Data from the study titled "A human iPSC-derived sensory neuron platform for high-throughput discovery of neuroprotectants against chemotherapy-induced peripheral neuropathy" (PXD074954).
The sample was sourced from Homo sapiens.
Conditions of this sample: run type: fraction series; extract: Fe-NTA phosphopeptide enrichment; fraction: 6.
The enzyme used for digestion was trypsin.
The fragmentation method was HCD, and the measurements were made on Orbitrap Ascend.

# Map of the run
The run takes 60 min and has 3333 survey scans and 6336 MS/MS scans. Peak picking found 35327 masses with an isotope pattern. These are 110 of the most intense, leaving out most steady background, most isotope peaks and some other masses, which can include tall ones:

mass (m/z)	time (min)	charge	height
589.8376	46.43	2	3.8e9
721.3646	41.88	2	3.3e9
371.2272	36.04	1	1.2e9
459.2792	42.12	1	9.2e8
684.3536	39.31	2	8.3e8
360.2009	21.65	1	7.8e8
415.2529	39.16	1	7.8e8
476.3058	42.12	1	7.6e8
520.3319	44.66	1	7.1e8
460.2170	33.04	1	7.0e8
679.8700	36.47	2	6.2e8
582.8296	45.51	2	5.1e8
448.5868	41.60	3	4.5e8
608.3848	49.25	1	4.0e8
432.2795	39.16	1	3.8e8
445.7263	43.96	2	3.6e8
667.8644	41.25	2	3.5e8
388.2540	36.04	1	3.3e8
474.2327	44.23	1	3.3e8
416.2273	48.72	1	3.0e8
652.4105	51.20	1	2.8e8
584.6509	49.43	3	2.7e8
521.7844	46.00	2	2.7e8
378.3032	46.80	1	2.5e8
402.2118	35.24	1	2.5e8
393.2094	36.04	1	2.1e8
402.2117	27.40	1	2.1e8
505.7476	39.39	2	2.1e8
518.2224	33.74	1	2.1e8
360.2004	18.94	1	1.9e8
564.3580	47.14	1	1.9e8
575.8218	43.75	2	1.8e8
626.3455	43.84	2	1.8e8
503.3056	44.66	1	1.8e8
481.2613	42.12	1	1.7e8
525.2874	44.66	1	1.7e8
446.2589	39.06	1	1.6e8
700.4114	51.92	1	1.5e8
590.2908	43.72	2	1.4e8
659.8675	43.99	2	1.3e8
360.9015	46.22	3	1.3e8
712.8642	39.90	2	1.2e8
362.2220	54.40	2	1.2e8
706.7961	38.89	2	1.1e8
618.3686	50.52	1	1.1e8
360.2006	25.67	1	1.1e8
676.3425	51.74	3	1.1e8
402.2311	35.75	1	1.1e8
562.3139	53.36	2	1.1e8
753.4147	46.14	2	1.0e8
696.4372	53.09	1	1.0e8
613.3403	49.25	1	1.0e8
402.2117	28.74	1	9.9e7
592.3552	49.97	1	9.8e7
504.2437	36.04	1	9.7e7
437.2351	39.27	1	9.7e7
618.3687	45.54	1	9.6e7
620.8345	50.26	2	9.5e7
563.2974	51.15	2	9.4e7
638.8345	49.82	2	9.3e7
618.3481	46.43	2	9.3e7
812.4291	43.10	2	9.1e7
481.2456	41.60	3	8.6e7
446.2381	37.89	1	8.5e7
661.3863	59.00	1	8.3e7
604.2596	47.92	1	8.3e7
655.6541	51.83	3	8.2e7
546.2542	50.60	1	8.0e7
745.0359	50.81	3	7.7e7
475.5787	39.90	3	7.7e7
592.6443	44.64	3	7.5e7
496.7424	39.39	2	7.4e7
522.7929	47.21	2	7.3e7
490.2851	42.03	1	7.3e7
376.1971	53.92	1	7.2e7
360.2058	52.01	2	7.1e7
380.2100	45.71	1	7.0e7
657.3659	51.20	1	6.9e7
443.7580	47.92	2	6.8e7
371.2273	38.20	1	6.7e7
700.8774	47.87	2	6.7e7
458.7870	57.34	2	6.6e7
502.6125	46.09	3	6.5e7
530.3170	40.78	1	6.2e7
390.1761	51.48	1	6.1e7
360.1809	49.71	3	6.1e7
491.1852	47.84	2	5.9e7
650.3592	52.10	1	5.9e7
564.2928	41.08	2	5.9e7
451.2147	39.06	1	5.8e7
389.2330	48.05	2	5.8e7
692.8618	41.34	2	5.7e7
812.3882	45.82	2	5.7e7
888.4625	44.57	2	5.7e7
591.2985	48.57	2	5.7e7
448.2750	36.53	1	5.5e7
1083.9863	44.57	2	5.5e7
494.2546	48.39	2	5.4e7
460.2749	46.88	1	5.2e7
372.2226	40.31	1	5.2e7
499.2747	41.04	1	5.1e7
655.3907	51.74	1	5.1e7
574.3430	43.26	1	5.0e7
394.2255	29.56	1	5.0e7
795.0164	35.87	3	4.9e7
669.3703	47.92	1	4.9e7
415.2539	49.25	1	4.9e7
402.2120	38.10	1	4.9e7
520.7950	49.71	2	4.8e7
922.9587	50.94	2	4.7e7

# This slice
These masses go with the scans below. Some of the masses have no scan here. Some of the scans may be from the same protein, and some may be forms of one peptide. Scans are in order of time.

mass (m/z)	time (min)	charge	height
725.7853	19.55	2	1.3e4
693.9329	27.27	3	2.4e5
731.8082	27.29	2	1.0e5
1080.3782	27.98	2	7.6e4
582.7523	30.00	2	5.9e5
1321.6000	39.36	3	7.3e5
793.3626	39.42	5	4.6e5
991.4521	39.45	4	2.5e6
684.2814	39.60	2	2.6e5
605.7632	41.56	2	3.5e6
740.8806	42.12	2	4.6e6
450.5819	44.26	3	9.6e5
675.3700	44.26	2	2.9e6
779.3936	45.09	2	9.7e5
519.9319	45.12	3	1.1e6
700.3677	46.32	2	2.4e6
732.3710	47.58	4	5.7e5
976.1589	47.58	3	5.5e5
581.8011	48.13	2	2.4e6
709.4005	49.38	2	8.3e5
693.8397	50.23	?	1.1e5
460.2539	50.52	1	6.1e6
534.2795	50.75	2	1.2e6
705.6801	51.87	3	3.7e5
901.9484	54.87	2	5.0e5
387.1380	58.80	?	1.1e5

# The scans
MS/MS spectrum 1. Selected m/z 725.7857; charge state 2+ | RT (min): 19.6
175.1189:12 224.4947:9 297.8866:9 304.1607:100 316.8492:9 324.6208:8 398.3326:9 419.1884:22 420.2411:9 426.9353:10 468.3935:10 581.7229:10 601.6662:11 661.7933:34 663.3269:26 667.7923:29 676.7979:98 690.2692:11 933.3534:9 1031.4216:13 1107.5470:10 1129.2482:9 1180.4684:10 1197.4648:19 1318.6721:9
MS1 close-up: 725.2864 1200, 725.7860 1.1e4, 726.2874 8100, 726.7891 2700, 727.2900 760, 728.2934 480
Likeliest peptide: [TMTpro]-DQDS[Phospho]SDDER
Est. probability: 55%
Alternative assignments: [TMTpro]-DQDSS[Phospho]DDER (prob. 45%)
The peaks do not settle the modification site.
Protein: DDB1- and CUL4-associated factor 8 (DCAF8, Q5TAQ9)
Peak assignments for the first candidate:
ion	m/z
y1 +R	175.1189
y2 +E	304.1607
y3 +D	419.1884
b1 +[TMTpro]-D	420.2411
b3 +QD	663.3269
y6-H3PO4	690.2692
y8-H3PO4	933.3534
prec-H3PO4++	676.7979

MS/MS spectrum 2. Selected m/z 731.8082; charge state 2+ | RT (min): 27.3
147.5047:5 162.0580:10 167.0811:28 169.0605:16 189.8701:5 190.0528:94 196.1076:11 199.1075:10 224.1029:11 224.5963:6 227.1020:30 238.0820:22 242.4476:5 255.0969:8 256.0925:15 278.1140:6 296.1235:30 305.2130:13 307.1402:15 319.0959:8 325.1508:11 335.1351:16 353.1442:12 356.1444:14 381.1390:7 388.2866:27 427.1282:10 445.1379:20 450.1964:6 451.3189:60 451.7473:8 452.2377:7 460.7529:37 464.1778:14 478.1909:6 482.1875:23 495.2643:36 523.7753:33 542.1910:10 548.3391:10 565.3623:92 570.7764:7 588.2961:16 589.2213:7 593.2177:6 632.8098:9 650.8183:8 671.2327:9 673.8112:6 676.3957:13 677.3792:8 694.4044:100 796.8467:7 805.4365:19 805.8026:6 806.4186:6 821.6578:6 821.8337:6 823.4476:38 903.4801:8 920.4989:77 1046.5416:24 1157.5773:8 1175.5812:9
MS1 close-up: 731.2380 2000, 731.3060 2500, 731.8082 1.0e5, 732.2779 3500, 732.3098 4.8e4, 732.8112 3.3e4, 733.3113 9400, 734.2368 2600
Likeliest peptide: [Acetyl]-M[Oxidation]EGS[Phospho]PEENK[TMTpro]
Est. probability: 99%
Alternative assignments: n/a
Protein: Isoform 2 of Acetyl-CoA carboxylase 1 (ACACA, Q13085-2)
Peak assignments:
ion	m/z
y1 +K[TMTpro]	451.3189
y2 +N	565.3623
y3 +E	694.4044
y4 +E	823.4476
y5 +P	920.4989
y5++	460.7529
b1 +[Acetyl]-M[Oxidation]	190.0528
b2 +E	319.0959
y2-NH3	548.3391
y3-H2O	676.3957
y3-NH3	677.3792
y4-H2O	805.4365
y4-NH3	806.4186
y5-NH3	903.4801
y5-H2O++	451.7473
y5-NH3++	452.2377
y6-H3PO4++	495.2643
y7-H3PO4	1046.5416
y7-H3PO4++	523.7753
y8-H3PO4	1175.5812
y8-H3PO4++	588.2961
b2-CH4SO	255.0969
b4-H3PO4	445.1379
b5-H3PO4	542.1910
b6-H3PO4	671.2327
a1	162.0580
internal PE-CO	199.1075
internal PE	227.1020
internal PEE	356.1444
tag ion	305.2130

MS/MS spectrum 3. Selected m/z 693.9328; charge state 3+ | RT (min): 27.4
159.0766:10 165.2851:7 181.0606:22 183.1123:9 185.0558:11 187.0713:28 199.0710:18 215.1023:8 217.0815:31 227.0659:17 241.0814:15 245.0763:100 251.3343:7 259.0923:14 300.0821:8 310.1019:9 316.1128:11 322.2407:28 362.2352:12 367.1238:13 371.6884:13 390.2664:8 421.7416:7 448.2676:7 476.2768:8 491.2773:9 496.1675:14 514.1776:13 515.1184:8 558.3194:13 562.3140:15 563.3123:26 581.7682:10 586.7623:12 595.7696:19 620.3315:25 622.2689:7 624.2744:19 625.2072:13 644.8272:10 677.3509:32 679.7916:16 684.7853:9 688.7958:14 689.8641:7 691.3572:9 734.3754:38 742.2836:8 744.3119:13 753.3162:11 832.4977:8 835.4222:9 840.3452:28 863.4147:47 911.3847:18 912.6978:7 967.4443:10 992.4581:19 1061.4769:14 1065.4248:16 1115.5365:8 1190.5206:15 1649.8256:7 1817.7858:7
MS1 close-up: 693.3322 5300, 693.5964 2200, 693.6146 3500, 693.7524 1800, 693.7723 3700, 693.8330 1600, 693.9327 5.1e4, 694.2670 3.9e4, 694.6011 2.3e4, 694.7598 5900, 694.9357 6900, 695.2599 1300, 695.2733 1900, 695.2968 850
Likeliest peptide: [TMTpro]-GGGSGGGEES[Phospho]EGEEVDED
Est. probability: 99%
Alternative assignments: n/a
Protein: Transcriptional regulator protein Pur-beta (PURB, Q96QR8)
Peak assignments:
ion	m/z
b1 +[TMTpro]-G	362.2352
b3 +GG	476.2768
b4 +S	563.3123
b5 +G	620.3315
b6 +G	677.3509
b7 +G	734.3754
b8 +E	863.4147
b9 +E	992.4581
y2-H2O	245.0763
b10-H3PO4	1061.4769
b11-H3PO4	1190.5206
a8	835.4222
internal GEE	316.1128

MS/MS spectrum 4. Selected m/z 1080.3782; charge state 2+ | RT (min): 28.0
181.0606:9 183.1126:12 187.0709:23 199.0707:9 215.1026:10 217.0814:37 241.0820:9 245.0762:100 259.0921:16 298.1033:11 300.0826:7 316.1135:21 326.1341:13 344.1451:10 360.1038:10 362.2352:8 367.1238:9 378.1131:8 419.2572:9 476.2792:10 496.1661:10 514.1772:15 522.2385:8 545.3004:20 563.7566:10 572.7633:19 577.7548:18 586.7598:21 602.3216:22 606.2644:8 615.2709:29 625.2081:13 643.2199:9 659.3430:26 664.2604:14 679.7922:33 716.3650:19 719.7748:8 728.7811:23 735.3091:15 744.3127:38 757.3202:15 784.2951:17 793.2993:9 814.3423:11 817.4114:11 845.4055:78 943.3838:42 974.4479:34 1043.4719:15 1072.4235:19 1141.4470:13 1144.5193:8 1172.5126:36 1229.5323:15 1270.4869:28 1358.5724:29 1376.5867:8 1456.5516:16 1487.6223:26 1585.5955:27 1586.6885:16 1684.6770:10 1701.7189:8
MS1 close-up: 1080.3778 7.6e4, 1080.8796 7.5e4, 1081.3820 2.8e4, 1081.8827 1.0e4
Relative to scan 3, this peptide measures about 79.97 Da heavier. Shared peaks include scan 3's b1 and b3. Moved by the same mass: that scan's b6 to 757.3202, b7 to 814.3423, b8 to 943.3838, b9 to 1072.4235.
Likeliest peptide: [TMTpro]-GGGS[Phospho]GGGEES[Phospho]EGEEVDED
Est. probability: 99%
Alternative assignments: n/a
Protein: Transcriptional regulator protein Pur-beta (PURB, Q96QR8)
Peak assignments:
ion	m/z
y3 +DED	378.1131
b1 +[TMTpro]-G	362.2352
b2 +G	419.2572
b3 +G	476.2792
b6 +S[Phospho]GG	757.3202
b7 +G	814.3423
b8 +E	943.3838
b9 +E	1072.4235
y2-H2O	245.0762
y3-H2O	360.1038
b4-H3PO4	545.3004
b5-H3PO4	602.3216
b6-H3PO4	659.3430
b7-H3PO4	716.3650
b8-H3PO4	845.4055
b9-H3PO4	974.4479
b10-H3PO4	1141.4470
b11-H3PO4	1270.4869
b13-H3PO4	1456.5516
b14-H3PO4	1585.5955
b15-H3PO4	1684.6770
internal GE	187.0709
internal VD	215.1026
internal EE-H2O	241.0820
internal EE	259.0921
internal GEE-H2O	298.1033
internal GEE	316.1135
internal EVD-H2O	326.1341
internal EVD	344.1451

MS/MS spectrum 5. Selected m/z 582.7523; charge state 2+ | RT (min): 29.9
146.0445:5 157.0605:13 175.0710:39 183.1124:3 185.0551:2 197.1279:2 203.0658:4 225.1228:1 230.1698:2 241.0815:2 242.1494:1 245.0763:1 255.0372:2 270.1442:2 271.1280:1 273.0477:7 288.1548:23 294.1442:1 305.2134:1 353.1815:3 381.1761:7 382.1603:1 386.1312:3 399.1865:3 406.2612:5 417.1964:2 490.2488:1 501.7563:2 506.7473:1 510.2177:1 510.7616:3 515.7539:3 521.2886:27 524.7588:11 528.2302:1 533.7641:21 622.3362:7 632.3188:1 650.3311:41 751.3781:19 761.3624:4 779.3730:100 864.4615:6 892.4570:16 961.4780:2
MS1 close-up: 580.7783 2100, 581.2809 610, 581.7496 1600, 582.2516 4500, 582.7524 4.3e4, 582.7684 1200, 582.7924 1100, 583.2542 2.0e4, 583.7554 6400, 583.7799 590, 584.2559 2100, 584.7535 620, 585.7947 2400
Likeliest peptide: [TMTpro]-TDEEISS[Phospho]
Est. probability: 70%
Alternative assignments: [TMTpro]-TDEEIS[Phospho]S (prob. 25%)
The peaks do not settle the modification site.
Protein: Syntaxin-binding protein 1 (STXBP1, P61764)
Peak assignments for the first candidate:
ion	m/z
y2 +SS[Phospho]	273.0477
y3 +I	386.1312
b1 +[TMTpro]-T	406.2612
b2 +D	521.2886
b3 +E	650.3311
b4 +E	779.3730
b5 +I	892.4570
y2-H3PO4	175.0710
y2-H2O	255.0372
y3-H3PO4	288.1548
y4-H3PO4	417.1964
b3-H2O	632.3188
b4-H2O	761.3624
b6-H2O	961.4780
a3	622.3362
a4	751.3781
a5	864.4615
prec-H3PO4++	533.7641
internal DE	245.0763
tag ion	305.2134

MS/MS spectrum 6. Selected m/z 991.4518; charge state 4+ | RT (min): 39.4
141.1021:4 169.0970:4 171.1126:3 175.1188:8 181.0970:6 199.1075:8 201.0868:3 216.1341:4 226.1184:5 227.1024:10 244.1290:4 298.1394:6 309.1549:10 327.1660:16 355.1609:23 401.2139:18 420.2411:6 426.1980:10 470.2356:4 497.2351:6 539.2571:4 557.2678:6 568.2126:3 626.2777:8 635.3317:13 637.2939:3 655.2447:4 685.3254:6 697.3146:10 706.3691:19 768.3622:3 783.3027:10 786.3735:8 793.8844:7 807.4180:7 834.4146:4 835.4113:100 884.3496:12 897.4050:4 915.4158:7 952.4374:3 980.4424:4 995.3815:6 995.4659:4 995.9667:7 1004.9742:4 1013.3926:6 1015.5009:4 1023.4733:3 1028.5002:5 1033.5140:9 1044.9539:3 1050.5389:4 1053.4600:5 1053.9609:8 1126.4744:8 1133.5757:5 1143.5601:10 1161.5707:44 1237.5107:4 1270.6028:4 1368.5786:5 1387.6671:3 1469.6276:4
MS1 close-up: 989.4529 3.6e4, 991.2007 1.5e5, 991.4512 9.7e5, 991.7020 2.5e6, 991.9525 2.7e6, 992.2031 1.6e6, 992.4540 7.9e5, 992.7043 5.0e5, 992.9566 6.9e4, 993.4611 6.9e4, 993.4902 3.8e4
Likeliest peptide: [TMTpro]-DSQAEPTQPEQAAEAPAEGGPQTNQLETGASS[Phospho]PER
Est. probability: 98%
Alternative assignments: n/a
Protein: Zinc finger and BTB domain-containing protein 20 (ZBTB20, Q9HC78)
Peak assignments:
ion	m/z
y1 +R	175.1188
y3 +PE	401.2139
y4 +S[Phospho]	568.2126
y5 +S	655.2447
y7 +GA	783.3027
y8 +T	884.3496
y9 +E	1013.3926
y10 +L	1126.4744
y12 +NQ	1368.5786
y13 +T	1469.6276
y20++	1053.4600
b1 +[TMTpro]-D	420.2411
b3 +SQ	635.3317
b4 +A	706.3691
b5 +E	835.4113
b7 +PT	1033.5140
b8 +Q	1161.5707
b10 +PE	1387.6671
y4-H3PO4	470.2356
y5-H3PO4	557.2678
y7-H3PO4	685.3254
y8-H3PO4	786.3735
y9-H3PO4	915.4158
y9-H2O	995.3815
y10-H3PO4	1028.5002
y11-NH3	1237.5107
y12-H3PO4	1270.6028
y20-NH3++	1044.9539
b7-H2O	1015.5009
b8-H2O	1143.5601
a5	807.4180
a8	1133.5757
internal AP-CO	141.1021
internal AP	169.0970
internal PT-CO	171.1126
internal PT-H2O	181.0970
internal PT	199.1075
internal AE	201.0868
internal QP	226.1184
internal EP	227.1024
internal AEP	298.1394
internal PTQ-H2O	309.1549
internal PTQ	327.1660
internal QPE	355.1609
internal QAEP	426.1980
internal PEQAA	497.2351
internal PEQAAE	626.2777
y20++ 13C	1053.9609

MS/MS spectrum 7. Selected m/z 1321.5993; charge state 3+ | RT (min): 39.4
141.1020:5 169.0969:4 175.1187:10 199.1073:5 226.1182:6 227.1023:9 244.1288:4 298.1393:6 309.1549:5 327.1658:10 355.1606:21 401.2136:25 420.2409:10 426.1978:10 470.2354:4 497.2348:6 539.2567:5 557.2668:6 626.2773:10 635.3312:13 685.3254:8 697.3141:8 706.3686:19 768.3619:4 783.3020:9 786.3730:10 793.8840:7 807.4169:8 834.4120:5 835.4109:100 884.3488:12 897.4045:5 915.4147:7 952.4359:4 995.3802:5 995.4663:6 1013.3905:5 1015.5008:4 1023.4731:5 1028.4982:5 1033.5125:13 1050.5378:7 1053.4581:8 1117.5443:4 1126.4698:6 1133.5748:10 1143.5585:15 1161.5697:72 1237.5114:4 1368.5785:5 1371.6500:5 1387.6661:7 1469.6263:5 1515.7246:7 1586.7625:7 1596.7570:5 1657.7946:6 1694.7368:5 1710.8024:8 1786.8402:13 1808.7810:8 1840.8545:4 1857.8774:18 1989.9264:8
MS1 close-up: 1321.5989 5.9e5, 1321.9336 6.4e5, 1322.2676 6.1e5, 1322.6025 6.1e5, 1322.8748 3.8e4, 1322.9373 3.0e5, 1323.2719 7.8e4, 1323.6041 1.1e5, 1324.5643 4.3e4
Same neutral mass as scan 6, in a different charge state and at about the same time. Recurring here: that scan's y3, y7, y8, y9, y10, y12, y13 and y20++.
Likeliest peptide: [TMTpro]-DSQAEPTQPEQAAEAPAEGGPQTNQLETGASS[Phospho]PER
Est. probability: 98%
Alternative assignments: n/a
Protein: Zinc finger and BTB domain-containing protein 20 (ZBTB20, Q9HC78)
Peak assignments:
ion	m/z
y1 +R	175.1187
y3 +PE	401.2136
y7	783.3020
y8 +T	884.3488
y9 +E	1013.3905
y10 +L	1126.4698
y12 +NQ	1368.5785
y13 +T	1469.6263
y15 +PQ	1694.7368
y17 +GG	1808.7810
y20++ +PAE	1053.4581
b1 +[TMTpro]-D	420.2409
b3 +SQ	635.3312
b4 +A	706.3686
b5 +E	835.4109
b7 +PT	1033.5125
b8 +Q	1161.5697
b10 +PE	1387.6661
b11 +Q	1515.7246
b12 +A	1586.7625
b13 +A	1657.7946
b14 +E	1786.8402
b15 +A	1857.8774
y4-H3PO4	470.2354
y5-H3PO4	557.2668
y7-H3PO4	685.3254
y8-H3PO4	786.3730
y9-H3PO4	915.4147
y9-H2O	995.3802
y10-H3PO4	1028.4982
y11-NH3	1237.5114
y13-H3PO4	1371.6500
y15-H3PO4	1596.7570
y17-H3PO4	1710.8024
b7-H2O	1015.5008
b8-H2O	1143.5585
b15-NH3	1840.8545
a5	807.4169
a8	1133.5748
internal AP-CO	141.1020
internal AP	169.0969
internal PT	199.1073
internal QP	226.1182
internal EP	227.1023
internal AEP	298.1393
internal PTQ-H2O	309.1549
internal PTQ	327.1658
internal QPE	355.1606
internal QAEP	426.1978
internal PEQAA	497.2348
internal PEQAAE	626.2773

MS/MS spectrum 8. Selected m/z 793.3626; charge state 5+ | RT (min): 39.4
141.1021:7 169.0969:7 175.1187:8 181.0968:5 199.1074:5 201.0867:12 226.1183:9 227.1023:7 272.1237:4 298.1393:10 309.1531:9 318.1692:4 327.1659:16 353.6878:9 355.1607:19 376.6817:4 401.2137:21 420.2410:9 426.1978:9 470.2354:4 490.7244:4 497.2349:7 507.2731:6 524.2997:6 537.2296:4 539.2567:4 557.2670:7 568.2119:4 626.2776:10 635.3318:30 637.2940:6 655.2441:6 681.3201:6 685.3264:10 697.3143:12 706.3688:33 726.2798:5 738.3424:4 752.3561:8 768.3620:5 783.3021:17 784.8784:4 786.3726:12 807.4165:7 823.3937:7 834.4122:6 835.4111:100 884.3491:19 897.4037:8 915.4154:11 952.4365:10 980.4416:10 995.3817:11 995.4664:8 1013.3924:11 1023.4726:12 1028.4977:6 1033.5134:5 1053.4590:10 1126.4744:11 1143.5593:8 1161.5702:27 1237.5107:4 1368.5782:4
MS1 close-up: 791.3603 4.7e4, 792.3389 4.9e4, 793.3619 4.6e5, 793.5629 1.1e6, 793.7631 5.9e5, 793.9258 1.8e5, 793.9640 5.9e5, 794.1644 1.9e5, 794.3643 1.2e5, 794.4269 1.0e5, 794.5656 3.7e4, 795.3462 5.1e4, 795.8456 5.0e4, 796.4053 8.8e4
The same neutral mass as scan 7, at another charge and at about the same time. The peaks in common include scan 7's y1, y3, y7, y8, y9, y10, y12 and y20++.
Likeliest peptide: [TMTpro]-DSQAEPTQPEQAAEAPAEGGPQTNQLETGASS[Phospho]PER
Est. probability: 98%
Alternative assignments: n/a
Protein: Zinc finger and BTB domain-containing protein 20 (ZBTB20, Q9HC78)
Peak assignments:
ion	m/z
y1 +R	175.1187
y3 +PE	401.2137
y4 +S[Phospho]	568.2119
y5 +S	655.2441
y6 +A	726.2798
y7 +G	783.3021
y8 +T	884.3491
y9 +E	1013.3924
y10 +L	1126.4744
y12 +NQ	1368.5782
y20++	1053.4590
b1 +[TMTpro]-D	420.2410
b2 +S	507.2731
b3 +Q	635.3318
b4 +A	706.3688
b5 +E	835.4111
b7 +PT	1033.5134
b8 +Q	1161.5702
y4-H3PO4	470.2354
y5-H3PO4	557.2670
y7-H3PO4	685.3264
y8-H3PO4	786.3726
y9-H3PO4	915.4154
y9-H2O	995.3817
y10-H3PO4	1028.4977
y11-NH3	1237.5107
b8-H2O	1143.5593
a5	807.4165
internal AP-CO	141.1021
internal AP	169.0969
internal PT-H2O	181.0968
internal PT	199.1074
internal AE	201.0867
internal QP	226.1183
internal EP	227.1023
internal AAE	272.1237
internal AEP	298.1393
internal PTQ-H2O	309.1531
internal PTQ	327.1659
internal QPE	355.1607
internal QAEP	426.1978
internal PEQAA	497.2349
internal PEQAAE	626.2776
internal PTQPEQ	681.3201

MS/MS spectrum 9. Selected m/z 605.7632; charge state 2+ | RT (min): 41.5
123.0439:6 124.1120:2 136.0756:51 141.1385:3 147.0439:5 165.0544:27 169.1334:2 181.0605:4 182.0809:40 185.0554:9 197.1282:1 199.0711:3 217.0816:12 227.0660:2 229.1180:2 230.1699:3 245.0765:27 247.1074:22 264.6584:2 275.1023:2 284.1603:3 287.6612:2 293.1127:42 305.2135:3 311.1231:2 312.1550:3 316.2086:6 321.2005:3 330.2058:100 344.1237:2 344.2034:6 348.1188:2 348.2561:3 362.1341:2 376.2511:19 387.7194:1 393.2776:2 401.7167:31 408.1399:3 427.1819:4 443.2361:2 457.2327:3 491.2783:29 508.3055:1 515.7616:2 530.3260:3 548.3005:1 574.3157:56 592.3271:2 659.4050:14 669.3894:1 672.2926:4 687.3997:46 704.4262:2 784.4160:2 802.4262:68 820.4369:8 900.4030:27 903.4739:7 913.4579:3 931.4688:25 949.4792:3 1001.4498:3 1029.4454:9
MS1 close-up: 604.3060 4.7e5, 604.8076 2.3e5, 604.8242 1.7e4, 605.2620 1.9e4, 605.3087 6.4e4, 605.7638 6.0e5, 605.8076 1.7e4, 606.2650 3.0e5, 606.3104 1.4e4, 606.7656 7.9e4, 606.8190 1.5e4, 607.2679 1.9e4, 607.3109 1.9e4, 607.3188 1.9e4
Likeliest peptide: [TMTpro]-ADT[Phospho]LDEY
Est. probability: 99%
Alternative assignments: n/a
Protein: U6 snRNA-associated Sm-like protein LSm1 (LSM1, O15116)
Peak assignments:
ion	m/z
y1 +Y	182.0809
y2 +E	311.1231
b1 +[TMTpro]-A	376.2511
b2 +D	491.2783
b3 +T[Phospho]	672.2926
b5 +LD	900.4030
b6 +E	1029.4454
y2-H2O	293.1127
y3-H2O	408.1399
b3-H3PO4	574.3157
b4-H3PO4	687.3997
b5-H3PO4	802.4262
b6-H3PO4	931.4688
a1	348.2561
a6	1001.4498
internal DE-CO	217.0816
internal DE-H2O	227.0660
internal LD	229.1180
internal DE	245.0765
Imm-Y	136.0756
tag ion	305.2135

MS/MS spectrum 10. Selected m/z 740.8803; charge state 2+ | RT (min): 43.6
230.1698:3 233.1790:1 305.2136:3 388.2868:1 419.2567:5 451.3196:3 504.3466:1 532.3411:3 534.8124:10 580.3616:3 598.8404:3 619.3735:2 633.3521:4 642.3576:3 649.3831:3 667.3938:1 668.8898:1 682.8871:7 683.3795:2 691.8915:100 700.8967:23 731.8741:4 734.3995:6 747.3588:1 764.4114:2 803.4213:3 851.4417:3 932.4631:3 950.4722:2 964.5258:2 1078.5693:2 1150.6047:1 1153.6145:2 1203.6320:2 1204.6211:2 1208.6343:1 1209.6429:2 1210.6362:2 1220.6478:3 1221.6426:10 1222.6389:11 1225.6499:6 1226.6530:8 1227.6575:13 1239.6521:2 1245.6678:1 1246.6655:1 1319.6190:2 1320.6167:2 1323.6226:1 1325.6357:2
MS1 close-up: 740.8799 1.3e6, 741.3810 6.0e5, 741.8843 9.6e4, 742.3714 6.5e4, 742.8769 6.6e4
Likeliest peptide: [TMTpro]-NLSDS[Phospho]EK[TMTpro]
Est. probability: 99%
Alternative assignments: n/a
Protein: Transcription factor A, mitochondrial (TFAM, Q00059)
Peak assignments:
ion	m/z
y1 +K[TMTpro]	451.3196
y2 +E	580.3616
y3 +S[Phospho]	747.3588
b1 +[TMTpro]-N	419.2567
b2 +L	532.3411
b3 +S	619.3735
b4 +D	734.3995
y3-H3PO4	649.3831
y4-H3PO4	764.4114
y5-H3PO4	851.4417
y6-H3PO4	964.5258
b5-H3PO4	803.4213
b6-H3PO4	932.4631
a2	504.3466
prec-H3PO4++	691.8915
prec-H2O++	731.8741
tag ion	305.2136

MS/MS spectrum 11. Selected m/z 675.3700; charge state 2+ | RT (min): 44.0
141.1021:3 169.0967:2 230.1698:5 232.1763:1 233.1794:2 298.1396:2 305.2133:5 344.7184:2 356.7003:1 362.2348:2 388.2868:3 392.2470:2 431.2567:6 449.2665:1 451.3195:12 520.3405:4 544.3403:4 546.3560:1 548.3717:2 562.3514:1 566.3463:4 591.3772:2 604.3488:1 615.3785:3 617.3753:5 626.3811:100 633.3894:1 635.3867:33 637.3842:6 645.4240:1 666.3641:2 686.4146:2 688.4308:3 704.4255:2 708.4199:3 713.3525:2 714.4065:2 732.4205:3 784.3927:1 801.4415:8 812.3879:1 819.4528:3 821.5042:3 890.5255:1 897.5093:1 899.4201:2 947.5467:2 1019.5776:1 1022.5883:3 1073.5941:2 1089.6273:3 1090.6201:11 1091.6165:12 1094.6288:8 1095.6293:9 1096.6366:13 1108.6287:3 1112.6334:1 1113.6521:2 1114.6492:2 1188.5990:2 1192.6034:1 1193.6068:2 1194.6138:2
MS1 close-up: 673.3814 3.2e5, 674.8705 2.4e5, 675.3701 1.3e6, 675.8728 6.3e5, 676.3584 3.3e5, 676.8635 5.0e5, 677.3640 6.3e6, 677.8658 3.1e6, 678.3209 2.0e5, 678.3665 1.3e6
Likeliest peptide: [TMTpro]-GS[Phospho]LAADK[TMTpro]
Est. probability: 99%
Alternative assignments: n/a
Protein: Peroxisomal multifunctional enzyme type 2 (HSD17B4, P51659)
Peak assignments:
ion	m/z
y1 +K[TMTpro]	451.3195
y2 +D	566.3463
y3 +A	637.3842
y4 +A	708.4199
y5 +L	821.5042
b1 +[TMTpro]-G	362.2348
b4 +S[Phospho]LA	713.3525
b5 +A	784.3927
b6 +D	899.4201
y6-H3PO4	890.5255
b2-H3PO4	431.2567
b3-H3PO4	544.3403
b4-H3PO4	615.3785
b5-H3PO4	686.4146
b6-H3PO4	801.4415
prec-H3PO4++	626.3811
prec-H2O++	666.3641
tag ion	305.2133

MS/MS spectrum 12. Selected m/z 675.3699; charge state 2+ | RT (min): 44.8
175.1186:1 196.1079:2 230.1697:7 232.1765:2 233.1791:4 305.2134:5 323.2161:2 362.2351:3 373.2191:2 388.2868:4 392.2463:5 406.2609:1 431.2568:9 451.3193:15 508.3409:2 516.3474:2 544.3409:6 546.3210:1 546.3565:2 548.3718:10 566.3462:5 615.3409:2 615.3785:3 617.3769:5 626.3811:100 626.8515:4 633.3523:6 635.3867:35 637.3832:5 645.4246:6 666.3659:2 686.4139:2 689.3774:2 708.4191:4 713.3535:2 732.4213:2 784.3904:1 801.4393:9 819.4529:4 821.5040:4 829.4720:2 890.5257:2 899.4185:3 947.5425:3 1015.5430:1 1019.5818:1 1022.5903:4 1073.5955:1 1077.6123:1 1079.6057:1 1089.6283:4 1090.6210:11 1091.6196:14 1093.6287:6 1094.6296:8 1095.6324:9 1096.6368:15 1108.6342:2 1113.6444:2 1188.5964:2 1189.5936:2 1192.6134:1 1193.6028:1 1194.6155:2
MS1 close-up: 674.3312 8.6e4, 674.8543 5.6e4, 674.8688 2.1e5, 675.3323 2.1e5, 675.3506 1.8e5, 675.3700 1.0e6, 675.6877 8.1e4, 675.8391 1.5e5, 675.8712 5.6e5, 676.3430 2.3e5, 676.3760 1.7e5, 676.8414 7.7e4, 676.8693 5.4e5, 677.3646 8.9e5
Same precursor as scan 11. Recurring here: scan 11's b4, b5, b6, y1, y2, y3, y4 and y5.
Likeliest peptide: [TMTpro]-GS[Phospho]LAADK[TMTpro]
Est. probability: 99%
Alternative assignments: n/a
Protein: Peroxisomal multifunctional enzyme type 2 (HSD17B4, P51659)
Peak assignments:
ion	m/z
y1 +K[TMTpro]	451.3193
y2 +D	566.3462
y3 +A	637.3832
y4 +A	708.4191
y5 +L	821.5040
b1 +[TMTpro]-G	362.2351
b4 +S[Phospho]LA	713.3535
b5 +A	784.3904
b6 +D	899.4185
y6-H3PO4	890.5257
b2-H3PO4	431.2568
b3-H3PO4	544.3409
b4-H3PO4	615.3785
b5-H3PO4	686.4139
b6-H3PO4	801.4393
prec-H3PO4++	626.3811
prec-H2O++	666.3659
tag ion	305.2134

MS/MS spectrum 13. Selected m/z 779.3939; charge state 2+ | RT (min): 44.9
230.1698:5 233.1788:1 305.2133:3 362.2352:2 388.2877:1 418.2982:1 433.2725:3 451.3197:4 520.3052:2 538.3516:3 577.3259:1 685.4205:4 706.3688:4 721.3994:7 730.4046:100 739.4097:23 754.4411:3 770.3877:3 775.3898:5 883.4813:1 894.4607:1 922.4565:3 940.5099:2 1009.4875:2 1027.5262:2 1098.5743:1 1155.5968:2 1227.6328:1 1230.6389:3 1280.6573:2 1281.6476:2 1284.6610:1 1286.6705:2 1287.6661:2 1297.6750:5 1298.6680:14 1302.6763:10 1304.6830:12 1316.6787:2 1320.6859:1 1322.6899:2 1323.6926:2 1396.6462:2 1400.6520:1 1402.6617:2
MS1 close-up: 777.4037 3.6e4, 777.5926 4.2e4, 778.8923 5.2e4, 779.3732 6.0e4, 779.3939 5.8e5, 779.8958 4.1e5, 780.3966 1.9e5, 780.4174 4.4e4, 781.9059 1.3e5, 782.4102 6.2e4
Likeliest peptide: [TMTpro]-GASGES[Phospho]FSK[TMTpro]
Est. probability: 99%
Alternative assignments: n/a
Protein: Transcription factor HIVEP2 (HIVEP2, P31629)
Peak assignments:
ion	m/z
y1 +K[TMTpro]	451.3197
y2 +S	538.3516
y3 +F	685.4205
b1 +[TMTpro]-G	362.2352
b2 +A	433.2725
b3 +S	520.3052
b4 +G	577.3259
b5 +E	706.3688
y4-H3PO4	754.4411
y5-H3PO4	883.4813
y6-H3PO4	940.5099
y8-H3PO4	1098.5743
b6-H3PO4	775.3898
b7-H3PO4	922.4565
b8-H3PO4	1009.4875
prec-H3PO4++	730.4046
prec-H2O++	770.3877
tag ion	305.2133

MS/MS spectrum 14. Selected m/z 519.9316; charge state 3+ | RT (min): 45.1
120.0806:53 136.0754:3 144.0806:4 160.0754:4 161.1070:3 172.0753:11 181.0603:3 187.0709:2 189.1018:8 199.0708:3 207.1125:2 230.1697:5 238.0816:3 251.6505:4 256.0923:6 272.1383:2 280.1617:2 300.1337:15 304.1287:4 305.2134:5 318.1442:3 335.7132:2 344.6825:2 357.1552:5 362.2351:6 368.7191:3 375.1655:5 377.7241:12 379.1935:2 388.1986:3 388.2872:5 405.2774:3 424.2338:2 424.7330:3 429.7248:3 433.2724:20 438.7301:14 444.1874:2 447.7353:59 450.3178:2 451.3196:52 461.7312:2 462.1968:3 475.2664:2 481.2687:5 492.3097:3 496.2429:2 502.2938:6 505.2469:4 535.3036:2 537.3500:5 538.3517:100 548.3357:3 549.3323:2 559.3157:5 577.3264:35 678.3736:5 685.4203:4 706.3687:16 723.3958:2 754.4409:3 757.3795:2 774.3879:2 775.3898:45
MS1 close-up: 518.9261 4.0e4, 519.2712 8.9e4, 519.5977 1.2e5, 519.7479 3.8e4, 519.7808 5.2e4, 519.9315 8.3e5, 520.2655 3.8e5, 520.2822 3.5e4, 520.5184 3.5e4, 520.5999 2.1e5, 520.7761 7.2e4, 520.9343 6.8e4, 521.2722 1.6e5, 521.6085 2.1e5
The same neutral mass as scan 13, at another charge and at about the same time. The peaks in common include scan 13's b1, b2, b4, b5, y1, y2 and y3.
Likeliest peptide: [TMTpro]-GASGES[Phospho]FSK[TMTpro]
Est. probability: 98%
Alternative assignments: n/a
Protein: Transcription factor HIVEP2 (HIVEP2, P31629)
Peak assignments:
ion	m/z
y1 +K[TMTpro]	451.3196
y2 +S	538.3517
y3 +F	685.4203
b1 +[TMTpro]-G	362.2351
b2 +A	433.2724
b4 +SG	577.3264
b5 +E	706.3687
y4-H3PO4	754.4409
y4-H3PO4++	377.7241
b3-H2O	502.2938
b4-H2O	559.3157
b6-H3PO4	775.3898
a2	405.2774
a3	492.3097
a4	549.3323
a5	678.3736
internal GE	187.0709
Imm-F	120.0806
tag ion	305.2134

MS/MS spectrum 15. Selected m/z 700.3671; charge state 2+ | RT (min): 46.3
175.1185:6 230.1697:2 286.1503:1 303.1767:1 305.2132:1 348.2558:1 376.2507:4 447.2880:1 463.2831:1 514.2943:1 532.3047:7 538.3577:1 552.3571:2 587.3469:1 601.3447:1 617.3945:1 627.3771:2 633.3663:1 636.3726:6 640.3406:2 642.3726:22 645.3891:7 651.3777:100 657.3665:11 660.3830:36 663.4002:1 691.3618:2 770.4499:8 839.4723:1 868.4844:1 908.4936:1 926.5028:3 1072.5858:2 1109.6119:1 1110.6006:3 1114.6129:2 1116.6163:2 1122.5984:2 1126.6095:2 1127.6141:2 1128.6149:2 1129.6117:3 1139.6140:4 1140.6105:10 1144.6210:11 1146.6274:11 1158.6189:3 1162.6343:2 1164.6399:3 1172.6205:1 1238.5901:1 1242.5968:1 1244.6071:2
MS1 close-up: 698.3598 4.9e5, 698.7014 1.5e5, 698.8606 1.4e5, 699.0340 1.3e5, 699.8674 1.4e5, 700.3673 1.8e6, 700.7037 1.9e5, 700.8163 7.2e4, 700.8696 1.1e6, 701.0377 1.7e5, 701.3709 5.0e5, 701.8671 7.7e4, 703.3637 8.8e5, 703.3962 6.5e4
Likeliest peptide: [TMTpro]-ASS[Phospho]LPGSLQR
Est. probability: 98%
Alternative assignments: n/a
Protein: CLIP-associating protein 2 (CLASP2, O75122)
Peak assignments:
ion	m/z
y1 +R	175.1185
y2 +Q	303.1767
y6	657.3665
y7 +L	770.4499
b1 +[TMTpro]-A	376.2507
b2 +S	463.2831
y2-NH3	286.1503
y6-NH3	640.3406
y8-H3PO4	839.4723
y9-H3PO4	926.5028
b3-H3PO4	532.3047
b4-H3PO4	645.3891
a1	348.2558
prec-H3PO4++	651.3777
prec-H2O++	691.3618
tag ion	305.2132

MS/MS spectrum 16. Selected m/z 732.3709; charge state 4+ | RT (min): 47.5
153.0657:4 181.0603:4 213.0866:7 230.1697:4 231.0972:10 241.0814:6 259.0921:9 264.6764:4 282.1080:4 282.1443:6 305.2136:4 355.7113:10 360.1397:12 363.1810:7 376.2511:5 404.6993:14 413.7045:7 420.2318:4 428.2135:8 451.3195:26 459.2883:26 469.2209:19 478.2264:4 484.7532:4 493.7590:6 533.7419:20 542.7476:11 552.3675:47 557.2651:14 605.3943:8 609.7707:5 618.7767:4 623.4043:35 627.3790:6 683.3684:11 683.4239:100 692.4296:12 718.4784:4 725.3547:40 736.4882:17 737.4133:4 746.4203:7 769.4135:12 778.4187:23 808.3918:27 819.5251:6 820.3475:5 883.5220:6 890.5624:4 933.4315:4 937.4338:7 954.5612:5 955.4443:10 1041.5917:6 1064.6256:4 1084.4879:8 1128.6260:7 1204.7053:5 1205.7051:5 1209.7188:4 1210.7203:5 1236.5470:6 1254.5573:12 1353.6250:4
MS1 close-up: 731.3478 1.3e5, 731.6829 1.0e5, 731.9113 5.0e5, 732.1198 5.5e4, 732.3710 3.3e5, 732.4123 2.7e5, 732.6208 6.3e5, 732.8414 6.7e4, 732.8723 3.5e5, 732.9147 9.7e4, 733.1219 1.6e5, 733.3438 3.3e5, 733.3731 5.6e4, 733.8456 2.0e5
Likeliest peptide: [TMTpro]-AT[Phospho]PATEESTVPTTQSSAM[Oxidation]LATK[TMTpro]
Est. probability: 99%
Alternative assignments: n/a
Protein: CaM kinase-like vesicle-associated protein (CAMKV, Q8NCB2)
Peak assignments:
ion	m/z
y1 +K[TMTpro]	451.3195
y2 +T	552.3675
y3 +A	623.4043
y4 +L	736.4882
y5 +M[Oxidation]	883.5220
y6 +A	954.5612
y7 +S	1041.5917
y8 +S	1128.6260
y12++	778.4187
b1 +[TMTpro]-A	376.2511
b2 +T[Phospho]	557.2651
b4 +PA	725.3547
b6 +TE	955.4443
b7 +E	1084.4879
y3-H2O	605.3943
y4-H2O	718.4784
y5-CH4SO	819.5251
y6-CH4SO	890.5624
y8-CH4SO	1064.6256
y12-CH4SO++	746.4203
y12-H2O++	769.4135
b2-H3PO4	459.2883
b4-H3PO4	627.3790
b5-H2O	808.3918
b6-H2O	937.4338
b9-H2O	1254.5573
b10-H2O	1353.6250
internal TE-H2O	213.0866
internal TE	231.0972
internal EE-H2O	241.0814
internal EE	259.0921
internal TEE	360.1397
internal PTTQ	428.2135
tag ion	305.2136

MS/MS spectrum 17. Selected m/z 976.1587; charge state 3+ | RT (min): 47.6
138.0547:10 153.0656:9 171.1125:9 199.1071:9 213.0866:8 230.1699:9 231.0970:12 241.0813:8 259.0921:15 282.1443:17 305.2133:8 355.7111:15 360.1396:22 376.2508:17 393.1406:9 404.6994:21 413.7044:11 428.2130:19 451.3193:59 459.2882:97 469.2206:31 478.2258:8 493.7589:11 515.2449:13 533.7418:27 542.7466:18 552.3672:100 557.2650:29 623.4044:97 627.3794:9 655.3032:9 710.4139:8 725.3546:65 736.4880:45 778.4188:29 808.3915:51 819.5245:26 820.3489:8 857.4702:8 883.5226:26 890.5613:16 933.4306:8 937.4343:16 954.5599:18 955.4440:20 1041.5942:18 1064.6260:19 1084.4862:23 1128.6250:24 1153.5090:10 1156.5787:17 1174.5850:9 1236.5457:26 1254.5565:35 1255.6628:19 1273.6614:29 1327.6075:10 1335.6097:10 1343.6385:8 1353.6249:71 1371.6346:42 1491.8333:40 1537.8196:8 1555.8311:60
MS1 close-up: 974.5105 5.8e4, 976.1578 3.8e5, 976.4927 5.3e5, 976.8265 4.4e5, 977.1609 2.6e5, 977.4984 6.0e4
Same neutral mass as scan 16, at another charge and at about the same time. The peaks in common include that scan's y2, y3, y4, y5, y6, y7, y8 and y12++.
Likeliest peptide: [TMTpro]-AT[Phospho]PATEESTVPTTQSSAM[Oxidation]LATK[TMTpro]
Est. probability: 99%
Alternative assignments: n/a
Protein: CaM kinase-like vesicle-associated protein (CAMKV, Q8NCB2)
Peak assignments:
ion	m/z
y1 +K[TMTpro]	451.3193
y2 +T	552.3672
y3 +A	623.4044
y4 +L	736.4880
y5 +M[Oxidation]	883.5226
y6 +A	954.5599
y7 +S	1041.5942
y8 +S	1128.6250
y12	1555.8311
y12++	778.4188
b1 +[TMTpro]-A	376.2508
b2 +T[Phospho]	557.2650
b4 +PA	725.3546
b6 +TE	955.4440
b7 +E	1084.4862
b10 +STV	1371.6346
y5-CH4SO	819.5245
y6-CH4SO	890.5613
y8-CH4SO	1064.6260
y12-CH4SO	1491.8333
y12-H2O	1537.8196
b2-H3PO4	459.2882
b4-H3PO4	627.3794
b5-H2O	808.3915
b6-H3PO4	857.4702
b6-H2O	937.4343
b8-H2O	1153.5090
b9-H3PO4	1174.5850
b9-H2O	1254.5565
b10-H3PO4	1273.6614
b10-H2O	1353.6249
a10	1343.6385
internal PT-CO	171.1125
internal PT	199.1071
internal TE-H2O	213.0866
internal TE	231.0970
internal EE-H2O	241.0813
internal EE	259.0921
internal TEE	360.1396
internal SSAM[Oxidation]	393.1406
internal PTTQ	428.2130
internal PTTQS	515.2449
tag ion	305.2133

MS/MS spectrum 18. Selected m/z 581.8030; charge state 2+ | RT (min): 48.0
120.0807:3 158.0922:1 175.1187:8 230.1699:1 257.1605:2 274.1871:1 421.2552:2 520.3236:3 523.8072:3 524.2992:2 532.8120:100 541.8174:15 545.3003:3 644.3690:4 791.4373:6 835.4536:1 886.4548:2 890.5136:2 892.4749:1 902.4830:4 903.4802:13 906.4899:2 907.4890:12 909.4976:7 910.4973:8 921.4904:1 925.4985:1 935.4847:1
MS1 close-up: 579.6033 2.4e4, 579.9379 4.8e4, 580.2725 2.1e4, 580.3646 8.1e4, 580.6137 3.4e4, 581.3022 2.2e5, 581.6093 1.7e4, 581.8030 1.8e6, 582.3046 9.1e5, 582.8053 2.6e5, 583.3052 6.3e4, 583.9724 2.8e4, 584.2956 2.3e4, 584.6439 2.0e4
Likeliest peptide: [TMTpro]-NGS[Phospho]VFVR
Est. probability: 99%
Alternative assignments: n/a
Protein: Rho GTPase-activating protein 31 (ARHGAP31, Q2M1Z3) (or a close relative)
Peak assignments:
ion	m/z
y1 +R	175.1187
y2 +V	274.1871
y3 +F	421.2552
y4 +V	520.3236
y1-NH3	158.0922
y2-NH3	257.1605
b3-H3PO4	545.3003
b4-H3PO4	644.3690
b5-H3PO4	791.4373
b6-H3PO4	890.5136
prec-H3PO4++	532.8120
Imm-F	120.0807

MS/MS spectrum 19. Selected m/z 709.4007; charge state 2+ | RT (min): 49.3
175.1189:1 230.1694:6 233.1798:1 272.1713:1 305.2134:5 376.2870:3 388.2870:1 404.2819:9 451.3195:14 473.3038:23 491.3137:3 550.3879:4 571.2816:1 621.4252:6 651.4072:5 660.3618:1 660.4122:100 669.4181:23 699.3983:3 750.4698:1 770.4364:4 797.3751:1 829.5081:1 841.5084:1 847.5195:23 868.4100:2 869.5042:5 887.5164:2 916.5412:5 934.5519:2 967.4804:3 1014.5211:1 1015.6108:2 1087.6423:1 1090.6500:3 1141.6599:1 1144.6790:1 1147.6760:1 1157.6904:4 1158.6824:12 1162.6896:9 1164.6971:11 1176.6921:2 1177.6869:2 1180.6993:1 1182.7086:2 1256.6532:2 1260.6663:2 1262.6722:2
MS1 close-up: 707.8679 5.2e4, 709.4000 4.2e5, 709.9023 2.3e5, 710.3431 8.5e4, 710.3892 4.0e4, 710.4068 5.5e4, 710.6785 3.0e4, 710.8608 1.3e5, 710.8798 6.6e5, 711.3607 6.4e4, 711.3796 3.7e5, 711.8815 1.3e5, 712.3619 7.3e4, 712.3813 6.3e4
Likeliest peptide: [TMTpro]-VS[Phospho]PEAVK[TMTpro]
Est. probability: 99%
Alternative assignments: n/a
Protein: Protein phosphatase 1A (PPM1A, P35813)
Peak assignments:
ion	m/z
y1 +K[TMTpro]	451.3195
y2 +V	550.3879
y3 +A	621.4252
y4 +E	750.4698
y5 +P	847.5195
y6 +S[Phospho]	1014.5211
b1 +[TMTpro]-V	404.2819
b2 +S[Phospho]	571.2816
b4 +PE	797.3751
b5 +A	868.4100
b6 +V	967.4804
y5-H2O	829.5081
y6-H3PO4	916.5412
b2-H3PO4	473.3038
b4-H3PO4	699.3983
b5-H3PO4	770.4364
b6-H3PO4	869.5042
a1	376.2870
prec-H3PO4++	660.4122
tag ion	305.2134

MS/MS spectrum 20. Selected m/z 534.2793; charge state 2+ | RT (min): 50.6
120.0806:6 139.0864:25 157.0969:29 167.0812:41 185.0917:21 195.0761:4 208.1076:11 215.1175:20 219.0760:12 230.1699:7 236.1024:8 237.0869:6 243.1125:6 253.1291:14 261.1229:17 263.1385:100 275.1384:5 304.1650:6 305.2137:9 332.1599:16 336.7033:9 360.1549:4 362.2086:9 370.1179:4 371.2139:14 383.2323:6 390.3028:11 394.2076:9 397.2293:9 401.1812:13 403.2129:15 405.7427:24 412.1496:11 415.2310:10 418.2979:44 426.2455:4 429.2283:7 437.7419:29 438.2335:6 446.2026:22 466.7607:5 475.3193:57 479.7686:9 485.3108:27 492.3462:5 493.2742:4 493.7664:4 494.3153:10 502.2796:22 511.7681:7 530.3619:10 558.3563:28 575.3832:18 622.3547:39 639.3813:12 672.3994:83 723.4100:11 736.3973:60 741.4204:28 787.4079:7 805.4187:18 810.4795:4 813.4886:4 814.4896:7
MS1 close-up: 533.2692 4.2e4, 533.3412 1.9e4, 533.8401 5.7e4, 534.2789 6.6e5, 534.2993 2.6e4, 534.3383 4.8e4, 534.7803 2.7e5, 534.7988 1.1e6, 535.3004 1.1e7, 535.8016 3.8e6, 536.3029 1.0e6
Likeliest peptide: [TMTpro]-LGM[Oxidation]NS[Dehydrated]PF
Est. probability: 90%
Alternative assignments: n/a
Protein: Transmembrane protein 94 (TMEM94, Q12767)
Peak assignments:
ion	m/z
y2 +PF	263.1385
y3 +S[Dehydrated]	332.1599
y4 +N	446.2026
b1 +[TMTpro]-L	418.2979
b2 +G	475.3193
b3 +M[Oxidation]	622.3547
b4 +N	736.3973
b5 +S[Dehydrated]	805.4187
b3-CH4SO	558.3563
b4-CH4SO	672.3994
b5-CH4SO	741.4204
b5-H2O	787.4079
a1	390.3028
prec-CH4SO++	502.2796
Imm-F	120.0806
tag ion	305.2137

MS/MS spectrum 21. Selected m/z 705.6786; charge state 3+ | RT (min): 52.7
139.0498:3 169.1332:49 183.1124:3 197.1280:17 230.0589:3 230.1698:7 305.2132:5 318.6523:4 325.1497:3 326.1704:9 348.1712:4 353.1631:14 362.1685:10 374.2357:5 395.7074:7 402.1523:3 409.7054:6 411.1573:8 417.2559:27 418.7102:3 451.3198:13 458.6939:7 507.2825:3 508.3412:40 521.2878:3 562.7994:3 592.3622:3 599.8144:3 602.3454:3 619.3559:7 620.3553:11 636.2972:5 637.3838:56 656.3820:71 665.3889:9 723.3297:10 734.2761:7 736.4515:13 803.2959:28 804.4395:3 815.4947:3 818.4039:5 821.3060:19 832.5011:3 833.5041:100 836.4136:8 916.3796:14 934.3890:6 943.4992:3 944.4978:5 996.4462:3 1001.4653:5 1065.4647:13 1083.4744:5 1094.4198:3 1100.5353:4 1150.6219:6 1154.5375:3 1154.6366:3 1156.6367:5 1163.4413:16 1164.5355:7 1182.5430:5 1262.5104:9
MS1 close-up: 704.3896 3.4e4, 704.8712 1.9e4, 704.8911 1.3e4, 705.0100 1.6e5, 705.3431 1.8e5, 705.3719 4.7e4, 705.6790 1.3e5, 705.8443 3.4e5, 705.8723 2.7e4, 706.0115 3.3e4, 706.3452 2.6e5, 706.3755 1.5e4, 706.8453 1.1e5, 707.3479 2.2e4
Likeliest peptide: [TMTpro]-S[Phospho]M[Oxidation]DSLC[Carbamidomethyl]SVPVEGK[TMTpro] isolated at M+2
Est. probability: 99%
Alternative assignments: n/a
Protein: Rho GTPase-activating protein 31 (ARHGAP31, Q2M1Z3)
Peak assignments:
ion	m/z
y1 +K[TMTpro]	451.3198
y2 +G	508.3412
y3 +E	637.3838
y4 +V	736.4515
y5 +P	833.5041
y5++	417.2559
b3 +[TMTpro]-S[Phospho]M[Oxidation]D	734.2761
b4 +S	821.3060
b5 +L	934.3890
b6 +C[Carbamidomethyl]	1094.4198
y3-NH3	620.3553
y5-H2O	815.4947
b3-H3PO4	636.2972
b4-H3PO4	723.3297
b4-H2O	803.2959
b5-H3PO4	836.4136
b5-H2O	916.3796
b6-H3PO4	996.4462
b7-H3PO4	1083.4744
b7-H2O	1163.4413
b8-H3PO4	1182.5430
b8-H2O	1262.5104
internal VP-CO	169.1332
internal VP	197.1280
internal PVE	326.1704
tag ion	305.2132

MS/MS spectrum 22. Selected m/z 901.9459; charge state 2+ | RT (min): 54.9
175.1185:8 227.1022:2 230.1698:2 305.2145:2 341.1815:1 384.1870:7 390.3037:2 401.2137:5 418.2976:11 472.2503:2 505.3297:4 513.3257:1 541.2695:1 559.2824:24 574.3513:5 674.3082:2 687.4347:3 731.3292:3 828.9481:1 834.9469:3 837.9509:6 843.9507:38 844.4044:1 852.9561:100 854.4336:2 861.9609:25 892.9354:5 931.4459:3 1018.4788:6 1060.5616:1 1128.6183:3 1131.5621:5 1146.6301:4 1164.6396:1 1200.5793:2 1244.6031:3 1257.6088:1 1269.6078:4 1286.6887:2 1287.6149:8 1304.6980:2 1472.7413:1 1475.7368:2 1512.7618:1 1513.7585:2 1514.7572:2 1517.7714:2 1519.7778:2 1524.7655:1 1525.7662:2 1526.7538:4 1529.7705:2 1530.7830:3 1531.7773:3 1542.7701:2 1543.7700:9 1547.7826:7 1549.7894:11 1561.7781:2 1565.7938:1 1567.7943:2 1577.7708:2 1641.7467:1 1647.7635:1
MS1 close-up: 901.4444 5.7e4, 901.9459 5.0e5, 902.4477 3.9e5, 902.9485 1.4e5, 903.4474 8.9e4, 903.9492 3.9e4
Likeliest peptide: [TMTpro]-LSS[Phospho]LSSLGDSAPER
Est. probability: 99%
Alternative assignments: n/a
Protein: Rho guanine nucleotide exchange factor 11 (ARHGEF11, O15085)
Peak assignments:
ion	m/z
y1 +R	175.1185
y3 +PE	401.2137
y4 +A	472.2503
y5 +S	559.2824
y6 +D	674.3082
y7 +G	731.3292
y9 +SL	931.4459
y10 +S	1018.4788
y11 +L	1131.5621
b1 +[TMTpro]-L	418.2976
b2 +S	505.3297
b9	1244.6031
y3-NH3	384.1870
y5-H2O	541.2695
y12-H3PO4	1200.5793
y13-H3PO4	1287.6149
b3-H3PO4	574.3513
b4-H3PO4	687.4347
b5-H2O	854.4336
b9-H3PO4	1146.6301
b11-H3PO4	1304.6980
b13-H3PO4	1530.7830
a1	390.3037
prec-H3PO4++	852.9561
prec-H2O++	892.9354
internal PE	227.1022
tag ion	305.2145
b13-H3PO4 13C	1531.7773

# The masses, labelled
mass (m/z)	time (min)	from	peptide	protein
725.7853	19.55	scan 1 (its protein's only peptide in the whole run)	[TMTpro]-DQDS[Phospho]SDDER (site uncertain)	DCAF8 (rests on one peptide)
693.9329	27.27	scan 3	[TMTpro]-GGGSGGGEES[Phospho]EGEEVDED	PURB
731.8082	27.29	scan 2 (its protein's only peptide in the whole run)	[Acetyl]-M[Oxidation]EGS[Phospho]PEENK[TMTpro]	ACACA (rests on one peptide)
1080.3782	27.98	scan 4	[TMTpro]-GGGS[Phospho]GGGEES[Phospho]EGEEVDED	PURB
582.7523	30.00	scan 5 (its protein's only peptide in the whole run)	[TMTpro]-TDEEISS[Phospho] (site uncertain)	STXBP1 (rests on one peptide)
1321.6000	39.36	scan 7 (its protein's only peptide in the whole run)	[TMTpro]-DSQAEPTQPEQAAEAPAEGGPQTNQLETGASS[Phospho]PER	ZBTB20 (rests on one peptide)
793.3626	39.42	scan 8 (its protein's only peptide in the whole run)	[TMTpro]-DSQAEPTQPEQAAEAPAEGGPQTNQLETGASS[Phospho]PER	ZBTB20 (rests on one peptide)
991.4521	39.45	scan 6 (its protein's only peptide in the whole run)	[TMTpro]-DSQAEPTQPEQAAEAPAEGGPQTNQLETGASS[Phospho]PER	ZBTB20 (rests on one peptide)
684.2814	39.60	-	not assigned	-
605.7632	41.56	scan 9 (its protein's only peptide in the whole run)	[TMTpro]-ADT[Phospho]LDEY	LSM1 (rests on one peptide)
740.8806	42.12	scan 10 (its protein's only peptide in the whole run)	[TMTpro]-NLSDS[Phospho]EK[TMTpro]	TFAM (rests on one peptide)
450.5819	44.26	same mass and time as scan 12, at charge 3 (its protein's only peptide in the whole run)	[TMTpro]-GS[Phospho]LAADK[TMTpro]	HSD17B4 (rests on one peptide)
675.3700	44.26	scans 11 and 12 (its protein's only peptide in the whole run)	[TMTpro]-GS[Phospho]LAADK[TMTpro]	HSD17B4 (rests on one peptide)
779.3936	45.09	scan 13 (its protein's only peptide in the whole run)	[TMTpro]-GASGES[Phospho]FSK[TMTpro]	HIVEP2 (rests on one peptide)
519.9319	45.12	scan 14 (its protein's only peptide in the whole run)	[TMTpro]-GASGES[Phospho]FSK[TMTpro]	HIVEP2 (rests on one peptide)
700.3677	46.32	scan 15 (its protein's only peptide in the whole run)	[TMTpro]-ASS[Phospho]LPGSLQR	CLASP2 (rests on one peptide)
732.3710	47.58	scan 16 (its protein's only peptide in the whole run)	[TMTpro]-AT[Phospho]PATEESTVPTTQSSAM[Oxidation]LATK[TMTpro]	CAMKV (rests on one peptide)
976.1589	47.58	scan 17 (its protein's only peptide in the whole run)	[TMTpro]-AT[Phospho]PATEESTVPTTQSSAM[Oxidation]LATK[TMTpro]	CAMKV (rests on one peptide)
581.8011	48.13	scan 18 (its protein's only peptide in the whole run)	[TMTpro]-NGS[Phospho]VFVR	ARHGAP31 (or a close relative) (rests on one peptide)
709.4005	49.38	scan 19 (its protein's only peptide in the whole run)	[TMTpro]-VS[Phospho]PEAVK[TMTpro]	PPM1A (rests on one peptide)
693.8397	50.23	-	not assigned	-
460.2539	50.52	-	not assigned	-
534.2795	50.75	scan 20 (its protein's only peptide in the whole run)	[TMTpro]-LGM[Oxidation]NS[Dehydrated]PF	TMEM94 (rests on one peptide)
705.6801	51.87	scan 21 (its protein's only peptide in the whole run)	[TMTpro]-S[Phospho]M[Oxidation]DSLC[Carbamidomethyl]SVPVEGK[TMTpro] isolated at M+2	ARHGAP31 (rests on one peptide)
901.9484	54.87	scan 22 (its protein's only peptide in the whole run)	[TMTpro]-LSS[Phospho]LSSLGDSAPER	ARHGEF11 (rests on one peptide)
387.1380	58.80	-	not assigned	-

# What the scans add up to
- Scans 18 and 21: 2 peptides of Rho GTPase-activating protein 31 (ARHGAP31, Q2M1Z3). These scans cover residues 324-330 and 346-358 of its 1444 residues. 1 of the peptides could also come from a close relative.